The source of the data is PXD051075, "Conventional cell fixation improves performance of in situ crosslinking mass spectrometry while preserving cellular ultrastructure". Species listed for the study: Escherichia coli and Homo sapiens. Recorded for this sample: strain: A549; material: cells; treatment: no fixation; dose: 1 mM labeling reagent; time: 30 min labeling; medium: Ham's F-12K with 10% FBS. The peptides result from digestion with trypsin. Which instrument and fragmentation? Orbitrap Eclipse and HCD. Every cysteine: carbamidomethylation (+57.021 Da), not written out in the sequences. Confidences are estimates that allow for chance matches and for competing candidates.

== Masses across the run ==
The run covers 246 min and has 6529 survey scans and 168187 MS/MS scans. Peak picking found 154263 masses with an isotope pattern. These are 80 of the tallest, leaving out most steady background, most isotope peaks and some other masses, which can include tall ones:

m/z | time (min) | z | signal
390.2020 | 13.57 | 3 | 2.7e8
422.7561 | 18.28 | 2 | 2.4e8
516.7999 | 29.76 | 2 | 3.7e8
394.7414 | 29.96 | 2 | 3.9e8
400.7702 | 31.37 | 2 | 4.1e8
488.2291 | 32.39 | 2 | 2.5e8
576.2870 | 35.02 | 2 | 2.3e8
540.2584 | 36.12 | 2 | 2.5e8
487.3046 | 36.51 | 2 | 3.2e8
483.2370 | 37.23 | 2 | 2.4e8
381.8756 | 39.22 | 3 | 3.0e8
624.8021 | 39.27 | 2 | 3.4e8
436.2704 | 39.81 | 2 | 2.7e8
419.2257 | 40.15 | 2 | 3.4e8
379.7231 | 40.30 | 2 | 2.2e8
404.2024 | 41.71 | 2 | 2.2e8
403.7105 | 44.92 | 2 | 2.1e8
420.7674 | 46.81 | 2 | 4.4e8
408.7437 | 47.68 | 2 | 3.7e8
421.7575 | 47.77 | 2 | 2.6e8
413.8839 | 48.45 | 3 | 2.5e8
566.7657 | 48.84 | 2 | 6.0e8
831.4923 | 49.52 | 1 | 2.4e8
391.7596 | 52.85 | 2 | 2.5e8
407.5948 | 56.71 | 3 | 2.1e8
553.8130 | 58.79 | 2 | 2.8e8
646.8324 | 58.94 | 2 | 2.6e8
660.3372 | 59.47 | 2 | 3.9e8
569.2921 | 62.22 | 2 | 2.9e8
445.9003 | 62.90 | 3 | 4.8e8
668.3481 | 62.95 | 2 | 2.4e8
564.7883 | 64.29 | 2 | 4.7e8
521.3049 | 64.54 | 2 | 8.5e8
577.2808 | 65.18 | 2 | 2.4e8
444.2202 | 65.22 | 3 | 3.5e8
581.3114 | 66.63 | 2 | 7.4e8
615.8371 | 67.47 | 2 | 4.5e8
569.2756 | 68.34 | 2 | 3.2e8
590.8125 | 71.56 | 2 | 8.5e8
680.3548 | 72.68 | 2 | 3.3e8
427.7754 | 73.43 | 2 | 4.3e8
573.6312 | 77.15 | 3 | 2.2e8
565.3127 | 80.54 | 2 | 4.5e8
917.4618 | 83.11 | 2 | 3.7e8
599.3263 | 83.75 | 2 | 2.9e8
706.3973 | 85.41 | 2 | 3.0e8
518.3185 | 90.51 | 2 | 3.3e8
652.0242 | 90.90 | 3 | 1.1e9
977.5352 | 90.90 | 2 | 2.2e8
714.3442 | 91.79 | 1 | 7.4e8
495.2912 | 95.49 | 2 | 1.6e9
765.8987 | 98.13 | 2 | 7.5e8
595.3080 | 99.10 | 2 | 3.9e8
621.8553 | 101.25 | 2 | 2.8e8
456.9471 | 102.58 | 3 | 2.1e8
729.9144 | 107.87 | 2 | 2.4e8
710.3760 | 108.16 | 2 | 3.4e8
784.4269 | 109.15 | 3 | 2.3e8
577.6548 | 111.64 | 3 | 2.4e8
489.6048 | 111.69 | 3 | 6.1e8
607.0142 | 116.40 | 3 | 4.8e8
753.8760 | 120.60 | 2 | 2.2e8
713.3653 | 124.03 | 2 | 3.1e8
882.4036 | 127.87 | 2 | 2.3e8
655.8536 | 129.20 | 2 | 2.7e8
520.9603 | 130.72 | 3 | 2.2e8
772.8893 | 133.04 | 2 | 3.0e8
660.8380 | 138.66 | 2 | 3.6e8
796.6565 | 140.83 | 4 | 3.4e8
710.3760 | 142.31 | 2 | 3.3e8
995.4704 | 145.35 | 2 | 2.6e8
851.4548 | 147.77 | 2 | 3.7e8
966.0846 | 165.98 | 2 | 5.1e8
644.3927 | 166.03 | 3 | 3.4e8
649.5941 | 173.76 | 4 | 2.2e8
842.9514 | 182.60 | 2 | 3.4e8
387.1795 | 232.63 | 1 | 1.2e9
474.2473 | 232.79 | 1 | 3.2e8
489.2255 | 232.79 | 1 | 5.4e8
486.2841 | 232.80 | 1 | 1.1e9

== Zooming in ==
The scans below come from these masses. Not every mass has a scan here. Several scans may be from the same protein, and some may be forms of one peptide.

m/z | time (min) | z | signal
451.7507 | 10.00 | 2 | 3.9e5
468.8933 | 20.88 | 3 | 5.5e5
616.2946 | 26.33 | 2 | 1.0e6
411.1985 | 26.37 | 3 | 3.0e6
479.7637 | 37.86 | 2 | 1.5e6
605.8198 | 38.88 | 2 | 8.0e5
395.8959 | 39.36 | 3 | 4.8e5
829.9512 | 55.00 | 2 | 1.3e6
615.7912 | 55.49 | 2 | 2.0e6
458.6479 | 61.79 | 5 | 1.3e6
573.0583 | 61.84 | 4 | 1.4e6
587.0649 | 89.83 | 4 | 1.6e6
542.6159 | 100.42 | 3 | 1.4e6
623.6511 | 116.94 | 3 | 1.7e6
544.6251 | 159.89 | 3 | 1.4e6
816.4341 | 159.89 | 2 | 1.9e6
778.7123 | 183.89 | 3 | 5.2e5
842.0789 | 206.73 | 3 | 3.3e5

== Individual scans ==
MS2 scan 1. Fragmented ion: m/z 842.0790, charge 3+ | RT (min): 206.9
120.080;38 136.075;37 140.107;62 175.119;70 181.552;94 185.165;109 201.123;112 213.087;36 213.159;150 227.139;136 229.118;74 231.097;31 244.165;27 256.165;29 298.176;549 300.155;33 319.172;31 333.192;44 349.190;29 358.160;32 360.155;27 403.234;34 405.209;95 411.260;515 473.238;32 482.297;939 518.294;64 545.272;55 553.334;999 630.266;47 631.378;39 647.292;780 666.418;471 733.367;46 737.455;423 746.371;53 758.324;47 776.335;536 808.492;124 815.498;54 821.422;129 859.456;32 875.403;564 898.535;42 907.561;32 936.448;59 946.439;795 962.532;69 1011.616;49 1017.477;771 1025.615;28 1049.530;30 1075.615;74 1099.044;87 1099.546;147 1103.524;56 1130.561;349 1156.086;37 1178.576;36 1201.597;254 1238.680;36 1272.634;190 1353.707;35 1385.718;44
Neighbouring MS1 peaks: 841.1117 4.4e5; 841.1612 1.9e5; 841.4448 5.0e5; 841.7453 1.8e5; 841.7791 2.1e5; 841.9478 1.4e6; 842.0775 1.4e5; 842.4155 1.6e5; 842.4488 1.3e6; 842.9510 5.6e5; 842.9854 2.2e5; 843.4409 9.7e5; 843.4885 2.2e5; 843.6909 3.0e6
Peptide call: AFK[+56.0262]DIDIEDLEELDPDFIMAK isolated at M+1
ID confidence: 40%
Assigned peaks:
120.080  F immonium
201.123  y2-17
349.190  y3
403.234  b3
746.371  b6
821.422  y7
859.456  b7
936.448  y8
1049.530  y9
1103.524  b9
1178.576  y10

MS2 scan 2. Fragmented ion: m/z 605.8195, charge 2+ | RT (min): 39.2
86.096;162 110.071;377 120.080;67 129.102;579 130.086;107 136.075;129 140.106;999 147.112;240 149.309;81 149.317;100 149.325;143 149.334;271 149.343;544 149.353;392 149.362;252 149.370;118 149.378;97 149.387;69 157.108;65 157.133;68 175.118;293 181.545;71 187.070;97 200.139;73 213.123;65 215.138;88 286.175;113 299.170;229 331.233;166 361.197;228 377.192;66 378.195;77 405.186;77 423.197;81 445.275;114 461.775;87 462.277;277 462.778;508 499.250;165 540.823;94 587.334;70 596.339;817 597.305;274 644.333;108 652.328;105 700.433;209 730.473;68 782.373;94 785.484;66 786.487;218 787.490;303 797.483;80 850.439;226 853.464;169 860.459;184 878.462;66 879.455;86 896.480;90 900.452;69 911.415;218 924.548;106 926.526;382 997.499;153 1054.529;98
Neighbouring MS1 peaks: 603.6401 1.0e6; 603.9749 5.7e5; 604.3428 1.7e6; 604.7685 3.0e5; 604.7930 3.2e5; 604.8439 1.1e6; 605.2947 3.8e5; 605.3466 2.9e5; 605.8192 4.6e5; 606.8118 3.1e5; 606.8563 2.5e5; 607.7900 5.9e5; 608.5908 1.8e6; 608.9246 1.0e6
Peptide call: RGPPEK[+56.0262]EWR
ID confidence: 35%
Assigned peaks:
157.108  y1-18
175.118  y1
361.197  y2
499.250  y7(2+)
597.305  parent-17(2+)
850.439  b7
900.452  y6
997.499  y7
1054.529  y8

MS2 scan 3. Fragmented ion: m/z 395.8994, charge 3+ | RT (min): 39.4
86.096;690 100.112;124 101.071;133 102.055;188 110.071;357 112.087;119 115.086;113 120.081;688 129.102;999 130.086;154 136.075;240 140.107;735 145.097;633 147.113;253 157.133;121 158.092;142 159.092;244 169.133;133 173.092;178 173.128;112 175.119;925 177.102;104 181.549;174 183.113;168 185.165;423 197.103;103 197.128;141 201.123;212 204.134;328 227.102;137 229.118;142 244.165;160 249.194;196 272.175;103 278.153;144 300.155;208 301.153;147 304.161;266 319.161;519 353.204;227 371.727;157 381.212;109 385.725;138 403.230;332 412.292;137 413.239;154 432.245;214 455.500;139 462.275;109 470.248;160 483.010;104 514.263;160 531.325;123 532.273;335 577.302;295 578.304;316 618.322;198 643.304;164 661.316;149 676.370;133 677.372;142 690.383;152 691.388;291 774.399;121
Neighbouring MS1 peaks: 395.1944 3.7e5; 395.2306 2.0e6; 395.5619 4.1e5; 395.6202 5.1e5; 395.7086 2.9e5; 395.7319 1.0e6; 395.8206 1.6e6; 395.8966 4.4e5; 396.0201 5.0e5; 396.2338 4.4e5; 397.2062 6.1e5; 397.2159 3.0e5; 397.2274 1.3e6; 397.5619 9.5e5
Peptide call: VKK[+56.0262]LEEVER
ID confidence: 65%
Runners-up: VK[+56.0262]KLEEVER - 20%
Assigned peaks for the first candidate:
86.096  L/I immonium
102.055  E immonium
112.087  R-17 immonium
158.092  y1-17
175.119  y1
304.161  y2
403.230  y3
412.292  b3
514.263  y4-18
532.273  y4
643.304  y5-18
661.316  y5
774.399  y6

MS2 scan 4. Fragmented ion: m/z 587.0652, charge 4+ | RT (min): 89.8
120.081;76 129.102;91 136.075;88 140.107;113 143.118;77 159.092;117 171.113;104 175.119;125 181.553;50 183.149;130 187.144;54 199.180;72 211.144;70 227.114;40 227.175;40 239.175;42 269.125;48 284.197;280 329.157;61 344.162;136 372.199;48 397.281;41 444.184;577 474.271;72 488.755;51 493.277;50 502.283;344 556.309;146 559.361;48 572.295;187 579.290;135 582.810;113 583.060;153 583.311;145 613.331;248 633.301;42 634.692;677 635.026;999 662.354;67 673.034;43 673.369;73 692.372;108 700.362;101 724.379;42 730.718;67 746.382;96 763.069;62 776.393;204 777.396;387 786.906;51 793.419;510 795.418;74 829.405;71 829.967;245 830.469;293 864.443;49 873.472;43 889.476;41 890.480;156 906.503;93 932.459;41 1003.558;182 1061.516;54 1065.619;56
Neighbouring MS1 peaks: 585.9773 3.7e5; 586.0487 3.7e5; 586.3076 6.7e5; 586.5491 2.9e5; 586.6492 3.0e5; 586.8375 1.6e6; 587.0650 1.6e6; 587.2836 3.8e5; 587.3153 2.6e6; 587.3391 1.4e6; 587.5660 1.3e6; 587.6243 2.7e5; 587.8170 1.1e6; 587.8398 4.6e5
Peptide call: RGDDSRPGPWRPLVK[+56.0262]PGGWR
ID confidence: 40%
Assigned peaks:
159.092  W immonium
175.119  y1
329.157  b3
344.162  b6(2+)
397.281  int(LVK[+56.0262])
444.184  b4
572.295  y5
582.810  parent-17(4+)
583.060  parent-17(4+) isotope
583.311  parent-17(4+) 2nd isotope
634.692  y16(3+)
635.026  y16(3+) isotope
662.354  b18(3+)
673.034  y17(3+)
673.369  y17(3+) isotope
724.379  b19(3+)
786.906  b14-17(2+)
795.418  b14(2+)
829.967  y14(2+)
830.469  y14(2+) isotope
1065.619  y9

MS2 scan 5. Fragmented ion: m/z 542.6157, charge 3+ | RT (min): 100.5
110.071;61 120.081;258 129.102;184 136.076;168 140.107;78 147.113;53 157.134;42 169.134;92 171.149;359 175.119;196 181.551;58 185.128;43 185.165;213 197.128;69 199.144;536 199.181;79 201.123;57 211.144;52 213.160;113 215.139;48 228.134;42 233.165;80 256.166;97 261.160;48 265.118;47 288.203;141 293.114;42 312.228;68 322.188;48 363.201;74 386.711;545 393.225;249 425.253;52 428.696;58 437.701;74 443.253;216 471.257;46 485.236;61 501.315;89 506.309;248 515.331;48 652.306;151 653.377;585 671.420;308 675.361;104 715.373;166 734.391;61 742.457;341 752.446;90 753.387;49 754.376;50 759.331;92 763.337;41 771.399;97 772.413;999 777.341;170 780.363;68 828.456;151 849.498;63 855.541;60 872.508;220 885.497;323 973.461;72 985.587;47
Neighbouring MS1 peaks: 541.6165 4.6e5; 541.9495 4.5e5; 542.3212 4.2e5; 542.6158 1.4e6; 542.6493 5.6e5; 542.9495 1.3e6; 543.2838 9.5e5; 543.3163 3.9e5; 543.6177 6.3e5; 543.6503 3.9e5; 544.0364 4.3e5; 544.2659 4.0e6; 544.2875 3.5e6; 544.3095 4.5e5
Peptide call: YEKPDGSPVFIAFR
ID confidence: 99%
Assigned peaks:
120.081  F immonium
136.076  Y immonium
175.119  y1
265.118  a2
293.114  b2
322.188  y2
393.225  y3
425.253  y7(2+)
428.696  b8-18(2+)
437.701  b8(2+)
506.309  y4
653.377  y5
752.446  y6
759.331  b7-18
777.341  b7
849.498  y7
973.461  b9
Probably mixed in: VVLPCNLLR (2+), giving b2 199.144, y2 288.203, b3 312.228, y4 515.331, y5 675.361, y6 772.413, y7 885.497

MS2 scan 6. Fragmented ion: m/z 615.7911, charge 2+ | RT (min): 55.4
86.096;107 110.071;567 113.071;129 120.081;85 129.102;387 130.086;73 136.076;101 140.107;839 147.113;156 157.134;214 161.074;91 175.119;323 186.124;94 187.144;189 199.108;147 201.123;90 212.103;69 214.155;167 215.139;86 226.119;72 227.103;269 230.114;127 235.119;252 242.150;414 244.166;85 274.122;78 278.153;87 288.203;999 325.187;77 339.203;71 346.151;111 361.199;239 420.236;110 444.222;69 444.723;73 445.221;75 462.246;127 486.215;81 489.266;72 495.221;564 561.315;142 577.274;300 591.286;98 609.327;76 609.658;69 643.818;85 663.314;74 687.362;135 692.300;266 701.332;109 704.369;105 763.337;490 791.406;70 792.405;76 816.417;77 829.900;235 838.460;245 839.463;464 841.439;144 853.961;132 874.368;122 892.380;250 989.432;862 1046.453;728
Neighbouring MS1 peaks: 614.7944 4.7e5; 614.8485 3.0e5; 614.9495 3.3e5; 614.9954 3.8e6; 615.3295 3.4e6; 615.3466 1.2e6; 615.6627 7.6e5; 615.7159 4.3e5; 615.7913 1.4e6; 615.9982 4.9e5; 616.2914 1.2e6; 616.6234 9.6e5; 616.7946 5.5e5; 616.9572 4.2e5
Peptide call: K[+56.0262]GPEADSEWR
ID confidence: 90%
Assigned peaks:
157.134  a1
175.119  y1
214.155  a2
242.150  b2
339.203  b3
361.199  y2
486.215  y8-18(2+)
495.221  y8(2+)
577.274  y4
692.300  y5
763.337  y6
874.368  y7-18
892.380  y7
989.432  y8
1046.453  y9

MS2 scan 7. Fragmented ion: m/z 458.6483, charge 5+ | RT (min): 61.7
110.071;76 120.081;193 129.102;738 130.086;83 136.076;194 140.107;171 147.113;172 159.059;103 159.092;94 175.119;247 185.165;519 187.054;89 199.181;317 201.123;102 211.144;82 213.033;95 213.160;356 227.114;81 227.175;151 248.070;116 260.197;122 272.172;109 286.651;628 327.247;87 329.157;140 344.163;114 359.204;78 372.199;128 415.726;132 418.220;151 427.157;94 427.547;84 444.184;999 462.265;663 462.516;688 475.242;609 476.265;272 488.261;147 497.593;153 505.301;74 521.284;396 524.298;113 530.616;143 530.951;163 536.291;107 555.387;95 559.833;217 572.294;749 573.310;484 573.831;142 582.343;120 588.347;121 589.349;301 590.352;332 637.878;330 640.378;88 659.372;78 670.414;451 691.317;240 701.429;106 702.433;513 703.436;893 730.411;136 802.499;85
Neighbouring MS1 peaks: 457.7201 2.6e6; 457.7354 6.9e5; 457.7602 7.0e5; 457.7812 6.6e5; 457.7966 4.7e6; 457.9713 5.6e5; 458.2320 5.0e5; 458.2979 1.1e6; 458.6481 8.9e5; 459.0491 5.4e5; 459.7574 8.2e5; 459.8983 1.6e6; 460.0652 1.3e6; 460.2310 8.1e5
Peptide call: RGDDSRPGPWRPLVKPGGWR
ID confidence: 99%
Assigned peaks:
159.092  W immonium
175.119  y1
286.651  y5(2+)
329.157  b3
344.163  b6(2+)
418.220  y3
427.157  b4-17
427.547  b11(3+)
444.184  b4
475.242  y4
497.593  b13(3+)
505.301  y9(2+)
530.616  b14(3+)
530.951  b14(3+) isotope
572.294  y5
573.310  b15(3+)

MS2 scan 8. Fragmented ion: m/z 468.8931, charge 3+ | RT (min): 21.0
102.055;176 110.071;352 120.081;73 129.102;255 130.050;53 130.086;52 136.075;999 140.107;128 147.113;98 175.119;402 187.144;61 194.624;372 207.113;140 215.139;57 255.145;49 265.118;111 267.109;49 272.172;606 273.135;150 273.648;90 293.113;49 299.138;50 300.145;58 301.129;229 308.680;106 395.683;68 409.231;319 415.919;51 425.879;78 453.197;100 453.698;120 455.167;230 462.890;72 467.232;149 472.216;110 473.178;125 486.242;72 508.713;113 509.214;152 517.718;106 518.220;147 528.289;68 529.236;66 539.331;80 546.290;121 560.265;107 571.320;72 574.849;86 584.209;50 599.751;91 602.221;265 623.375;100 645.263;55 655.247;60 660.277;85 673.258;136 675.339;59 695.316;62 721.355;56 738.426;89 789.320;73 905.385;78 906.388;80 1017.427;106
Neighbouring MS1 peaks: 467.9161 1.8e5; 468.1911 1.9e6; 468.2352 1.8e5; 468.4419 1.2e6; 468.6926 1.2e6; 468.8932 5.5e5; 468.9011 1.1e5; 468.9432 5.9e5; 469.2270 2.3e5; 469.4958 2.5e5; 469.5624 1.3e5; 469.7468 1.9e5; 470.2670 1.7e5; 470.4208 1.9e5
Peptide call: ERAN[+0.9840]GMELDGRR
ID confidence: 95%
Assigned peaks:
102.055  a1
175.119  y1
194.624  y3(2+)
308.680  y5(2+)
425.879  y11(3+)
462.890  parent-18(3+)
467.232  y8(2+)
472.216  b4
486.242  y4-17
509.214  b9(2+)
529.236  b5
560.265  y10(2+)
660.277  b6
789.320  b7
1017.427  b9

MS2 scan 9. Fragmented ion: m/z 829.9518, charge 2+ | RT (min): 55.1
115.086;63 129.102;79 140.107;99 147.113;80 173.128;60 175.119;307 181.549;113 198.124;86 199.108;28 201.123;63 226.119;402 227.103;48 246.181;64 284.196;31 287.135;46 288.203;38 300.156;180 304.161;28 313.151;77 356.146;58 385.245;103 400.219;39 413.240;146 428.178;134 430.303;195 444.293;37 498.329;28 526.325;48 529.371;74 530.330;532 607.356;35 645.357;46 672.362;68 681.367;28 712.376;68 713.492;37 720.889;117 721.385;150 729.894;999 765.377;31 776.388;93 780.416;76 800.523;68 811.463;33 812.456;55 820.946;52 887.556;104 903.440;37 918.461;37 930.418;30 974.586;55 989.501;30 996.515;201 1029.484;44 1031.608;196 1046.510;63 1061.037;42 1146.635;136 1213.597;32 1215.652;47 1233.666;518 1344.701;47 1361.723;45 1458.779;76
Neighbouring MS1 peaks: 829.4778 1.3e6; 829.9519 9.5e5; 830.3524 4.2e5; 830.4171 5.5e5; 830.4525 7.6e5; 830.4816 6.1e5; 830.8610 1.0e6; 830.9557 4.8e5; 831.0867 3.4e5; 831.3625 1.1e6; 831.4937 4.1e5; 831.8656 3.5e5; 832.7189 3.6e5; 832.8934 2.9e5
Peptide call: unknown

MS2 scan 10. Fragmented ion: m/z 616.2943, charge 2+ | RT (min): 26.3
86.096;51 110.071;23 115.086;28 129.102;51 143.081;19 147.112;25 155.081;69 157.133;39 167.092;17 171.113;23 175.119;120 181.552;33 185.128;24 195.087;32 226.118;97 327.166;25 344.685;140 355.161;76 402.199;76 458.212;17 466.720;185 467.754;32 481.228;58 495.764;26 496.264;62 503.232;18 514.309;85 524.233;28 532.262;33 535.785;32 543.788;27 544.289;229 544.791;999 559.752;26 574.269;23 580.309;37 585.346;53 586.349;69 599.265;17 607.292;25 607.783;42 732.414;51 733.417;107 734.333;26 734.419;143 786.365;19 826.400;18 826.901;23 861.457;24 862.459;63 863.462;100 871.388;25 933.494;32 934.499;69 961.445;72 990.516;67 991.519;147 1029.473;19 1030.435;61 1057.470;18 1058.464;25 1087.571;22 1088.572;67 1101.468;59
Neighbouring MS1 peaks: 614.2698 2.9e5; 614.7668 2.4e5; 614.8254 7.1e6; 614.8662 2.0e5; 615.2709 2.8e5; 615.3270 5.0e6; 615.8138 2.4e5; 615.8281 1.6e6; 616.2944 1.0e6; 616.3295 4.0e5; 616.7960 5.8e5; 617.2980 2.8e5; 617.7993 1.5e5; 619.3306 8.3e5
Peptide call: IADEDRGNWR
ID confidence: 99%
Assigned peaks:
86.096  L/I immonium
157.133  a2
175.119  y1
185.128  b2
344.685  y5(2+)
402.199  y6(2+)
458.212  y3-17
466.720  y7(2+)
524.233  y8(2+)
532.262  y4
559.752  y9(2+)
607.292  parent-18(2+)
607.783  parent-17(2+)
786.365  y6-17
871.388  b8
1029.473  a9
1030.435  y8-17
1057.470  b9
1101.468  y9-17
Probably mixed in: AAPGAEFAPNKR (2+), giving b2 143.081, y4 514.309, y5 585.346, y6 732.414, y7 861.457

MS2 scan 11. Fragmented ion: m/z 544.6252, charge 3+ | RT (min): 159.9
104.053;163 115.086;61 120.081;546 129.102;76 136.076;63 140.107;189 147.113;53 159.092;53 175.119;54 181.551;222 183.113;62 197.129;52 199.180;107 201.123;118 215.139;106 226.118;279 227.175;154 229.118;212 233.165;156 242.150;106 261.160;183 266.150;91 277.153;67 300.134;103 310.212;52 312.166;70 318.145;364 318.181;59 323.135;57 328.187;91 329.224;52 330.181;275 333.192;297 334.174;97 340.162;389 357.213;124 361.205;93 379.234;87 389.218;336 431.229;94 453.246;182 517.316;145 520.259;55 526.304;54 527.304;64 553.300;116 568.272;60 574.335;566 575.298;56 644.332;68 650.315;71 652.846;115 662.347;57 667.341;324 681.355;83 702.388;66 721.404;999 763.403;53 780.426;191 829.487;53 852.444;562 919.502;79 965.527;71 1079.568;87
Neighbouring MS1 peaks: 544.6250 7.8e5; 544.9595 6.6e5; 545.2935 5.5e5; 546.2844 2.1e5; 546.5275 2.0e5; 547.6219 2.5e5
Peptide call: LDVPQNLMFGK[+56.0262]WK
ID confidence: 90%
Assigned peaks:
104.053  M immonium
120.081  F immonium
129.102  y1-18
147.113  y1
159.092  W immonium
197.129  int(VP)
201.123  a2
226.118  int(PQ)
229.118  b2
242.150  int(GK[+56.0262])
328.187  b3
333.192  y2
340.162  int(PQN)
361.205  y5(2+)
389.218  int(FGK[+56.0262])
453.246  int(PQNL)
517.316  y3
520.259  int(MFGK[+56.0262])
553.300  b5
574.335  y4
575.298  int(FGK[+56.0262]W)
644.332  y10-17(2+)
650.315  b6-17
652.846  y10(2+)
667.341  b6
721.404  y5
763.403  b7-17
780.426  b7
852.444  y6
965.527  y7
1079.568  y8

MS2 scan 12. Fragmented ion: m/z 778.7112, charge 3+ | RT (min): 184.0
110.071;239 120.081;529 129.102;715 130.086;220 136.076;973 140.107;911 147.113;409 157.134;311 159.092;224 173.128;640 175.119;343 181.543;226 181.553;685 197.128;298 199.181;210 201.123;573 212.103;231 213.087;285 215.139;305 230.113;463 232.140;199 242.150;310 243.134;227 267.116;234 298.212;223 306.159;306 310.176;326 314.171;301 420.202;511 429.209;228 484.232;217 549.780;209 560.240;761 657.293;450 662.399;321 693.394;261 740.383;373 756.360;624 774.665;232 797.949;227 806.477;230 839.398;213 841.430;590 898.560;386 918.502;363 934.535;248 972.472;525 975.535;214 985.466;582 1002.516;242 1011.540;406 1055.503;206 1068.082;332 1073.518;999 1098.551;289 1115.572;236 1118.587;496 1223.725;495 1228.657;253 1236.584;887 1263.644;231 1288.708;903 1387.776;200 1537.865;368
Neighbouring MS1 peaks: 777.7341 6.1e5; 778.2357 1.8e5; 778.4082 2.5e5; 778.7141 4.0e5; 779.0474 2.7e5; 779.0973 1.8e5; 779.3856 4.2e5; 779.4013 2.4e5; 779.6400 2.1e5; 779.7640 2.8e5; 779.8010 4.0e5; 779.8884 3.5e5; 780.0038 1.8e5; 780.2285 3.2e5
Peptide call: K[+56.0262]EMDPVTQLYTMTSTLEYK
ID confidence: 65%
Runners-up: [+56.0262]-KEMDPVTQLYTMTSTLEYK - 25%
Assigned peaks for the first candidate:
129.102  y1-18
130.086  y1-17
136.076  Y immonium
147.113  y1
157.134  a1
173.128  int(VT-28)
197.128  int(PV)
201.123  int(VT)
212.103  int(TQ-18)
213.087  int(DP)
215.139  int(TL)
230.113  int(TQ)
242.150  int(QL)
243.134  int(LE)
310.176  y2
314.171  b2
420.202  b7-18(2+)
429.209  b7(2+)
484.232  b8-18(2+)
549.780  b9(2+)
560.240  b4
657.293  b5
740.383  y6
756.360  b6
839.398  b7-18
841.430  y7
972.472  y8
985.466  b8
1055.503  y9-18
1073.518  y9
1098.551  b9
1236.584  y10

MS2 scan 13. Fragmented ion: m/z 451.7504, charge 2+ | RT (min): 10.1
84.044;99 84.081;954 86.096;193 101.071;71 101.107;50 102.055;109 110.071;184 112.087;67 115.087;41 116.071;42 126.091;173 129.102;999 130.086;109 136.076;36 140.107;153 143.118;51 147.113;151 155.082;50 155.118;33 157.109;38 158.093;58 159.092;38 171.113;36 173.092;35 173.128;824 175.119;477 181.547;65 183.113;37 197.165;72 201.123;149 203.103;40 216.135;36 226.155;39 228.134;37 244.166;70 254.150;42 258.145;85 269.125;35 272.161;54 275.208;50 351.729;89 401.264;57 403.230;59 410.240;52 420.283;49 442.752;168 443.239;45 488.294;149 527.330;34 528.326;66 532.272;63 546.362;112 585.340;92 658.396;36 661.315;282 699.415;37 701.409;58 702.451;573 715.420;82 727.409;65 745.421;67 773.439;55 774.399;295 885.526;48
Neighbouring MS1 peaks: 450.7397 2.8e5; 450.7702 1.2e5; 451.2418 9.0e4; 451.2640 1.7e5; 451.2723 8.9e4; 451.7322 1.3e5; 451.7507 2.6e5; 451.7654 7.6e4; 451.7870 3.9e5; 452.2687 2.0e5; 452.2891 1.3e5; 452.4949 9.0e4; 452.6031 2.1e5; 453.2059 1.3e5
Peptide call: KLEEVER
ID confidence: 98%
Assigned peaks:
84.044  E-18 immonium
84.081  K-17 immonium
86.096  L/I immonium
101.107  a1
102.055  E immonium
112.087  R-17 immonium
157.109  y1-18
158.093  y1-17
175.119  y1
403.230  y3
443.239  parent-17(2+)
532.272  y4
661.315  y5
774.399  y6

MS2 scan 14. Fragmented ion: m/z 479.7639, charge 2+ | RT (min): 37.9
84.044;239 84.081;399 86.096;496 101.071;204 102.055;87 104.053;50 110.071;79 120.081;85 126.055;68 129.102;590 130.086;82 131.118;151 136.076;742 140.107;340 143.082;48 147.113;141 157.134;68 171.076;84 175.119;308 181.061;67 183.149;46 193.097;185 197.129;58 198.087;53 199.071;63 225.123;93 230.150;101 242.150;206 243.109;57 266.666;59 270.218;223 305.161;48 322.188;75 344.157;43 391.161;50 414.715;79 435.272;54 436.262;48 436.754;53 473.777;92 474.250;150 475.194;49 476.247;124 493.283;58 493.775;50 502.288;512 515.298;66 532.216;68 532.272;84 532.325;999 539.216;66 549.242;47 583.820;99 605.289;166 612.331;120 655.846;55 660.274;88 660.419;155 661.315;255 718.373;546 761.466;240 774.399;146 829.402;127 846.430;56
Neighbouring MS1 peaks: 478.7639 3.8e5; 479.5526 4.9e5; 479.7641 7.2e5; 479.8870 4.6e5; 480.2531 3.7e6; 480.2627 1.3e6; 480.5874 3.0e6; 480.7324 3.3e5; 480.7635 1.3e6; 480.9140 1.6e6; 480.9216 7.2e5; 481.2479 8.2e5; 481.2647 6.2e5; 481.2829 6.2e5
Relative to scan 13, the neutral mass is about 56.03 Da heavier. Shared peaks include scan 13's y1, y4, y5 and y6.
Peptide call: K[+56.0262]LEEVER
ID confidence: 75%
Assigned peaks:
84.044  E-18 immonium
86.096  L/I immonium
102.055  E immonium
157.134  a1
175.119  y1
270.218  a2
532.272  y4
661.315  y5
774.399  y6

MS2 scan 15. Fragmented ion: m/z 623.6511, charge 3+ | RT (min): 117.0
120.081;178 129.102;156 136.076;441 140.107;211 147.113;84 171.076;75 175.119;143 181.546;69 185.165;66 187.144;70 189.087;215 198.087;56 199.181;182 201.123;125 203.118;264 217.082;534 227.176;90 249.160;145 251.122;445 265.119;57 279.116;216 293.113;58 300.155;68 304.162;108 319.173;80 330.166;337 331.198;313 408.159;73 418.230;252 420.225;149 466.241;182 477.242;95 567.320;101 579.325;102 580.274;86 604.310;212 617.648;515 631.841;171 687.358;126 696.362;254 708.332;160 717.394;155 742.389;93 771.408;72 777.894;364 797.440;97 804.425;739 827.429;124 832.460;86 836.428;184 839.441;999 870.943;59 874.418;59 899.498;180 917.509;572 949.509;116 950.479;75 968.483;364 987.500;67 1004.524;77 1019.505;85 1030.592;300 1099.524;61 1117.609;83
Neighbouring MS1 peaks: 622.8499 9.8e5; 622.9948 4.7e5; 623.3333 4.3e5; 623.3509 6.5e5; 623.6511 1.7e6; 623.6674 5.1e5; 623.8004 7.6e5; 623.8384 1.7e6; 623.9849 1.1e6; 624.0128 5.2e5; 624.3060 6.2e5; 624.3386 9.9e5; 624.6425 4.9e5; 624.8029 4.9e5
Peptide call: QSVYEEK[+56.0262]LKQFEER
ID confidence: 90%
Assigned peaks:
120.081  F immonium
136.076  Y immonium
175.119  y1
198.087  b2-18
304.162  y2
567.320  y8(2+)
580.274  y4
617.648  parent-18(3+)
631.841  y9(2+)
687.358  y10-18(2+)
696.362  y10(2+)
708.332  y5
777.894  y11(2+)
827.429  y12(2+)
836.428  y6
870.943  y13(2+)
949.509  y7

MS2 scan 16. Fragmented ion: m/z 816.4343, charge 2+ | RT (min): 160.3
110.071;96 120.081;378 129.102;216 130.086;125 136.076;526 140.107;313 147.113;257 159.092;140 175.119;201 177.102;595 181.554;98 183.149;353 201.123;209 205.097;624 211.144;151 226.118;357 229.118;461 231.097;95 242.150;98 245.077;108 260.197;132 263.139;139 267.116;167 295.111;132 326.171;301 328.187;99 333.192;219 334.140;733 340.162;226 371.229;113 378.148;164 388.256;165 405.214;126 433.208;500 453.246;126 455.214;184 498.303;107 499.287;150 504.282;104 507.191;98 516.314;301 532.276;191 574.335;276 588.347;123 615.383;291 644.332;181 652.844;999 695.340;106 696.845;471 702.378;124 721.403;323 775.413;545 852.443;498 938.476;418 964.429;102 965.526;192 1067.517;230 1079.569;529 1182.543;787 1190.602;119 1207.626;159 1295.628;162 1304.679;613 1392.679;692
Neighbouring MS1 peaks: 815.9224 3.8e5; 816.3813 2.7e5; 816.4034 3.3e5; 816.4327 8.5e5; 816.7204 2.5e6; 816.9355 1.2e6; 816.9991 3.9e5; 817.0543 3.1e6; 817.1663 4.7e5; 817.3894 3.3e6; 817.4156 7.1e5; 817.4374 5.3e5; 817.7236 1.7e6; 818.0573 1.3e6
The same neutral mass as scan 11, in a different charge state and at about the same time. Shared peaks include scan 11's y1, y2, y4, y5, y6, y7, y8 and y10(2+).
Peptide call: LDVPQNLMFGK[+56.0262]WK
ID confidence: 90%
Assigned peaks:
120.081  F immonium
129.102  y1-18
130.086  y1-17
147.113  y1
159.092  W immonium
201.123  a2
229.118  b2
328.187  b3
333.192  y2
340.162  int(PQN)
453.246  int(PQNL)
574.335  y4
644.332  y10-17(2+)
652.844  y10(2+)
702.378  y11(2+)
721.403  y5
852.443  y6
965.526  y7
1079.569  y8
1190.602  y9-17
1207.626  y9
1304.679  y10

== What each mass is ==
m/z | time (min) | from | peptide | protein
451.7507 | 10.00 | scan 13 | KLEEVER | EIF3A (or a close relative)
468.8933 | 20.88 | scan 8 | ERAN[+0.9840]GMELDGRR | TRA2B (or a close relative)
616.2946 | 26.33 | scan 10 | IADEDRGNWR | EIF3A
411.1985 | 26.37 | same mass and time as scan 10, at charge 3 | IADEDRGNWR | EIF3A
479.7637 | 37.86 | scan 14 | K[+56.0262]LEEVER (uncertain) | EIF3A (or a close relative), if the peptide is right
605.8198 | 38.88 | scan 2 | RGPPEK[+56.0262]EWR (only a guess) | EIF3A, if the peptide is right
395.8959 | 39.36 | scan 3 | VKK[+56.0262]LEEVER (site uncertain) | EIF3A
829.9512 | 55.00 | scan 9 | unassigned | -
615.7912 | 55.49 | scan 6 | K[+56.0262]GPEADSEWR | EIF3A
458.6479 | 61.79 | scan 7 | RGDDSRPGPWRPLVKPGGWR | EIF3A
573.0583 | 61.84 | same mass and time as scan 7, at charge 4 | RGDDSRPGPWRPLVKPGGWR | EIF3A
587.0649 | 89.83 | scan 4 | RGDDSRPGPWRPLVK[+56.0262]PGGWR (only a guess) | EIF3A, if the peptide is right
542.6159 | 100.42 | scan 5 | YEKPDGSPVFIAFR | ALCAM
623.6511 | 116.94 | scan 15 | QSVYEEK[+56.0262]LKQFEER | EIF3A
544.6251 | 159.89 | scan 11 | LDVPQNLMFGK[+56.0262]WK | ALCAM
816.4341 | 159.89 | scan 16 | LDVPQNLMFGK[+56.0262]WK | ALCAM
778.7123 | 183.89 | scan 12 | K[+56.0262]EMDPVTQLYTMTSTLEYK (site uncertain) | ALCAM
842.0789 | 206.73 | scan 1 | AFK[+56.0262]DIDIEDLEELDPDFIMAK isolated at M+1 (only a guess) | EIF3A, if the peptide is right

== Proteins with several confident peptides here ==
- Scans 3, 6, 7, 10, 13 and 15: 6 peptides of Eukaryotic translation initiation factor 3 subunit A (EIF3A, Q14152). These scans cover residues 769-782, 848-856, 901-910, 1001-1010 and 1160-1179 of its 1382 residues. 1 of the peptides could also come from a close relative. Scans 1, 2, 4 and 14 may belong here too.
- Scans 5, 11, 12 and 16: 3 peptides of CD166 antigen (ALCAM, Q13740). These scans cover residues 45-71 and 190-208 of its 583 residues.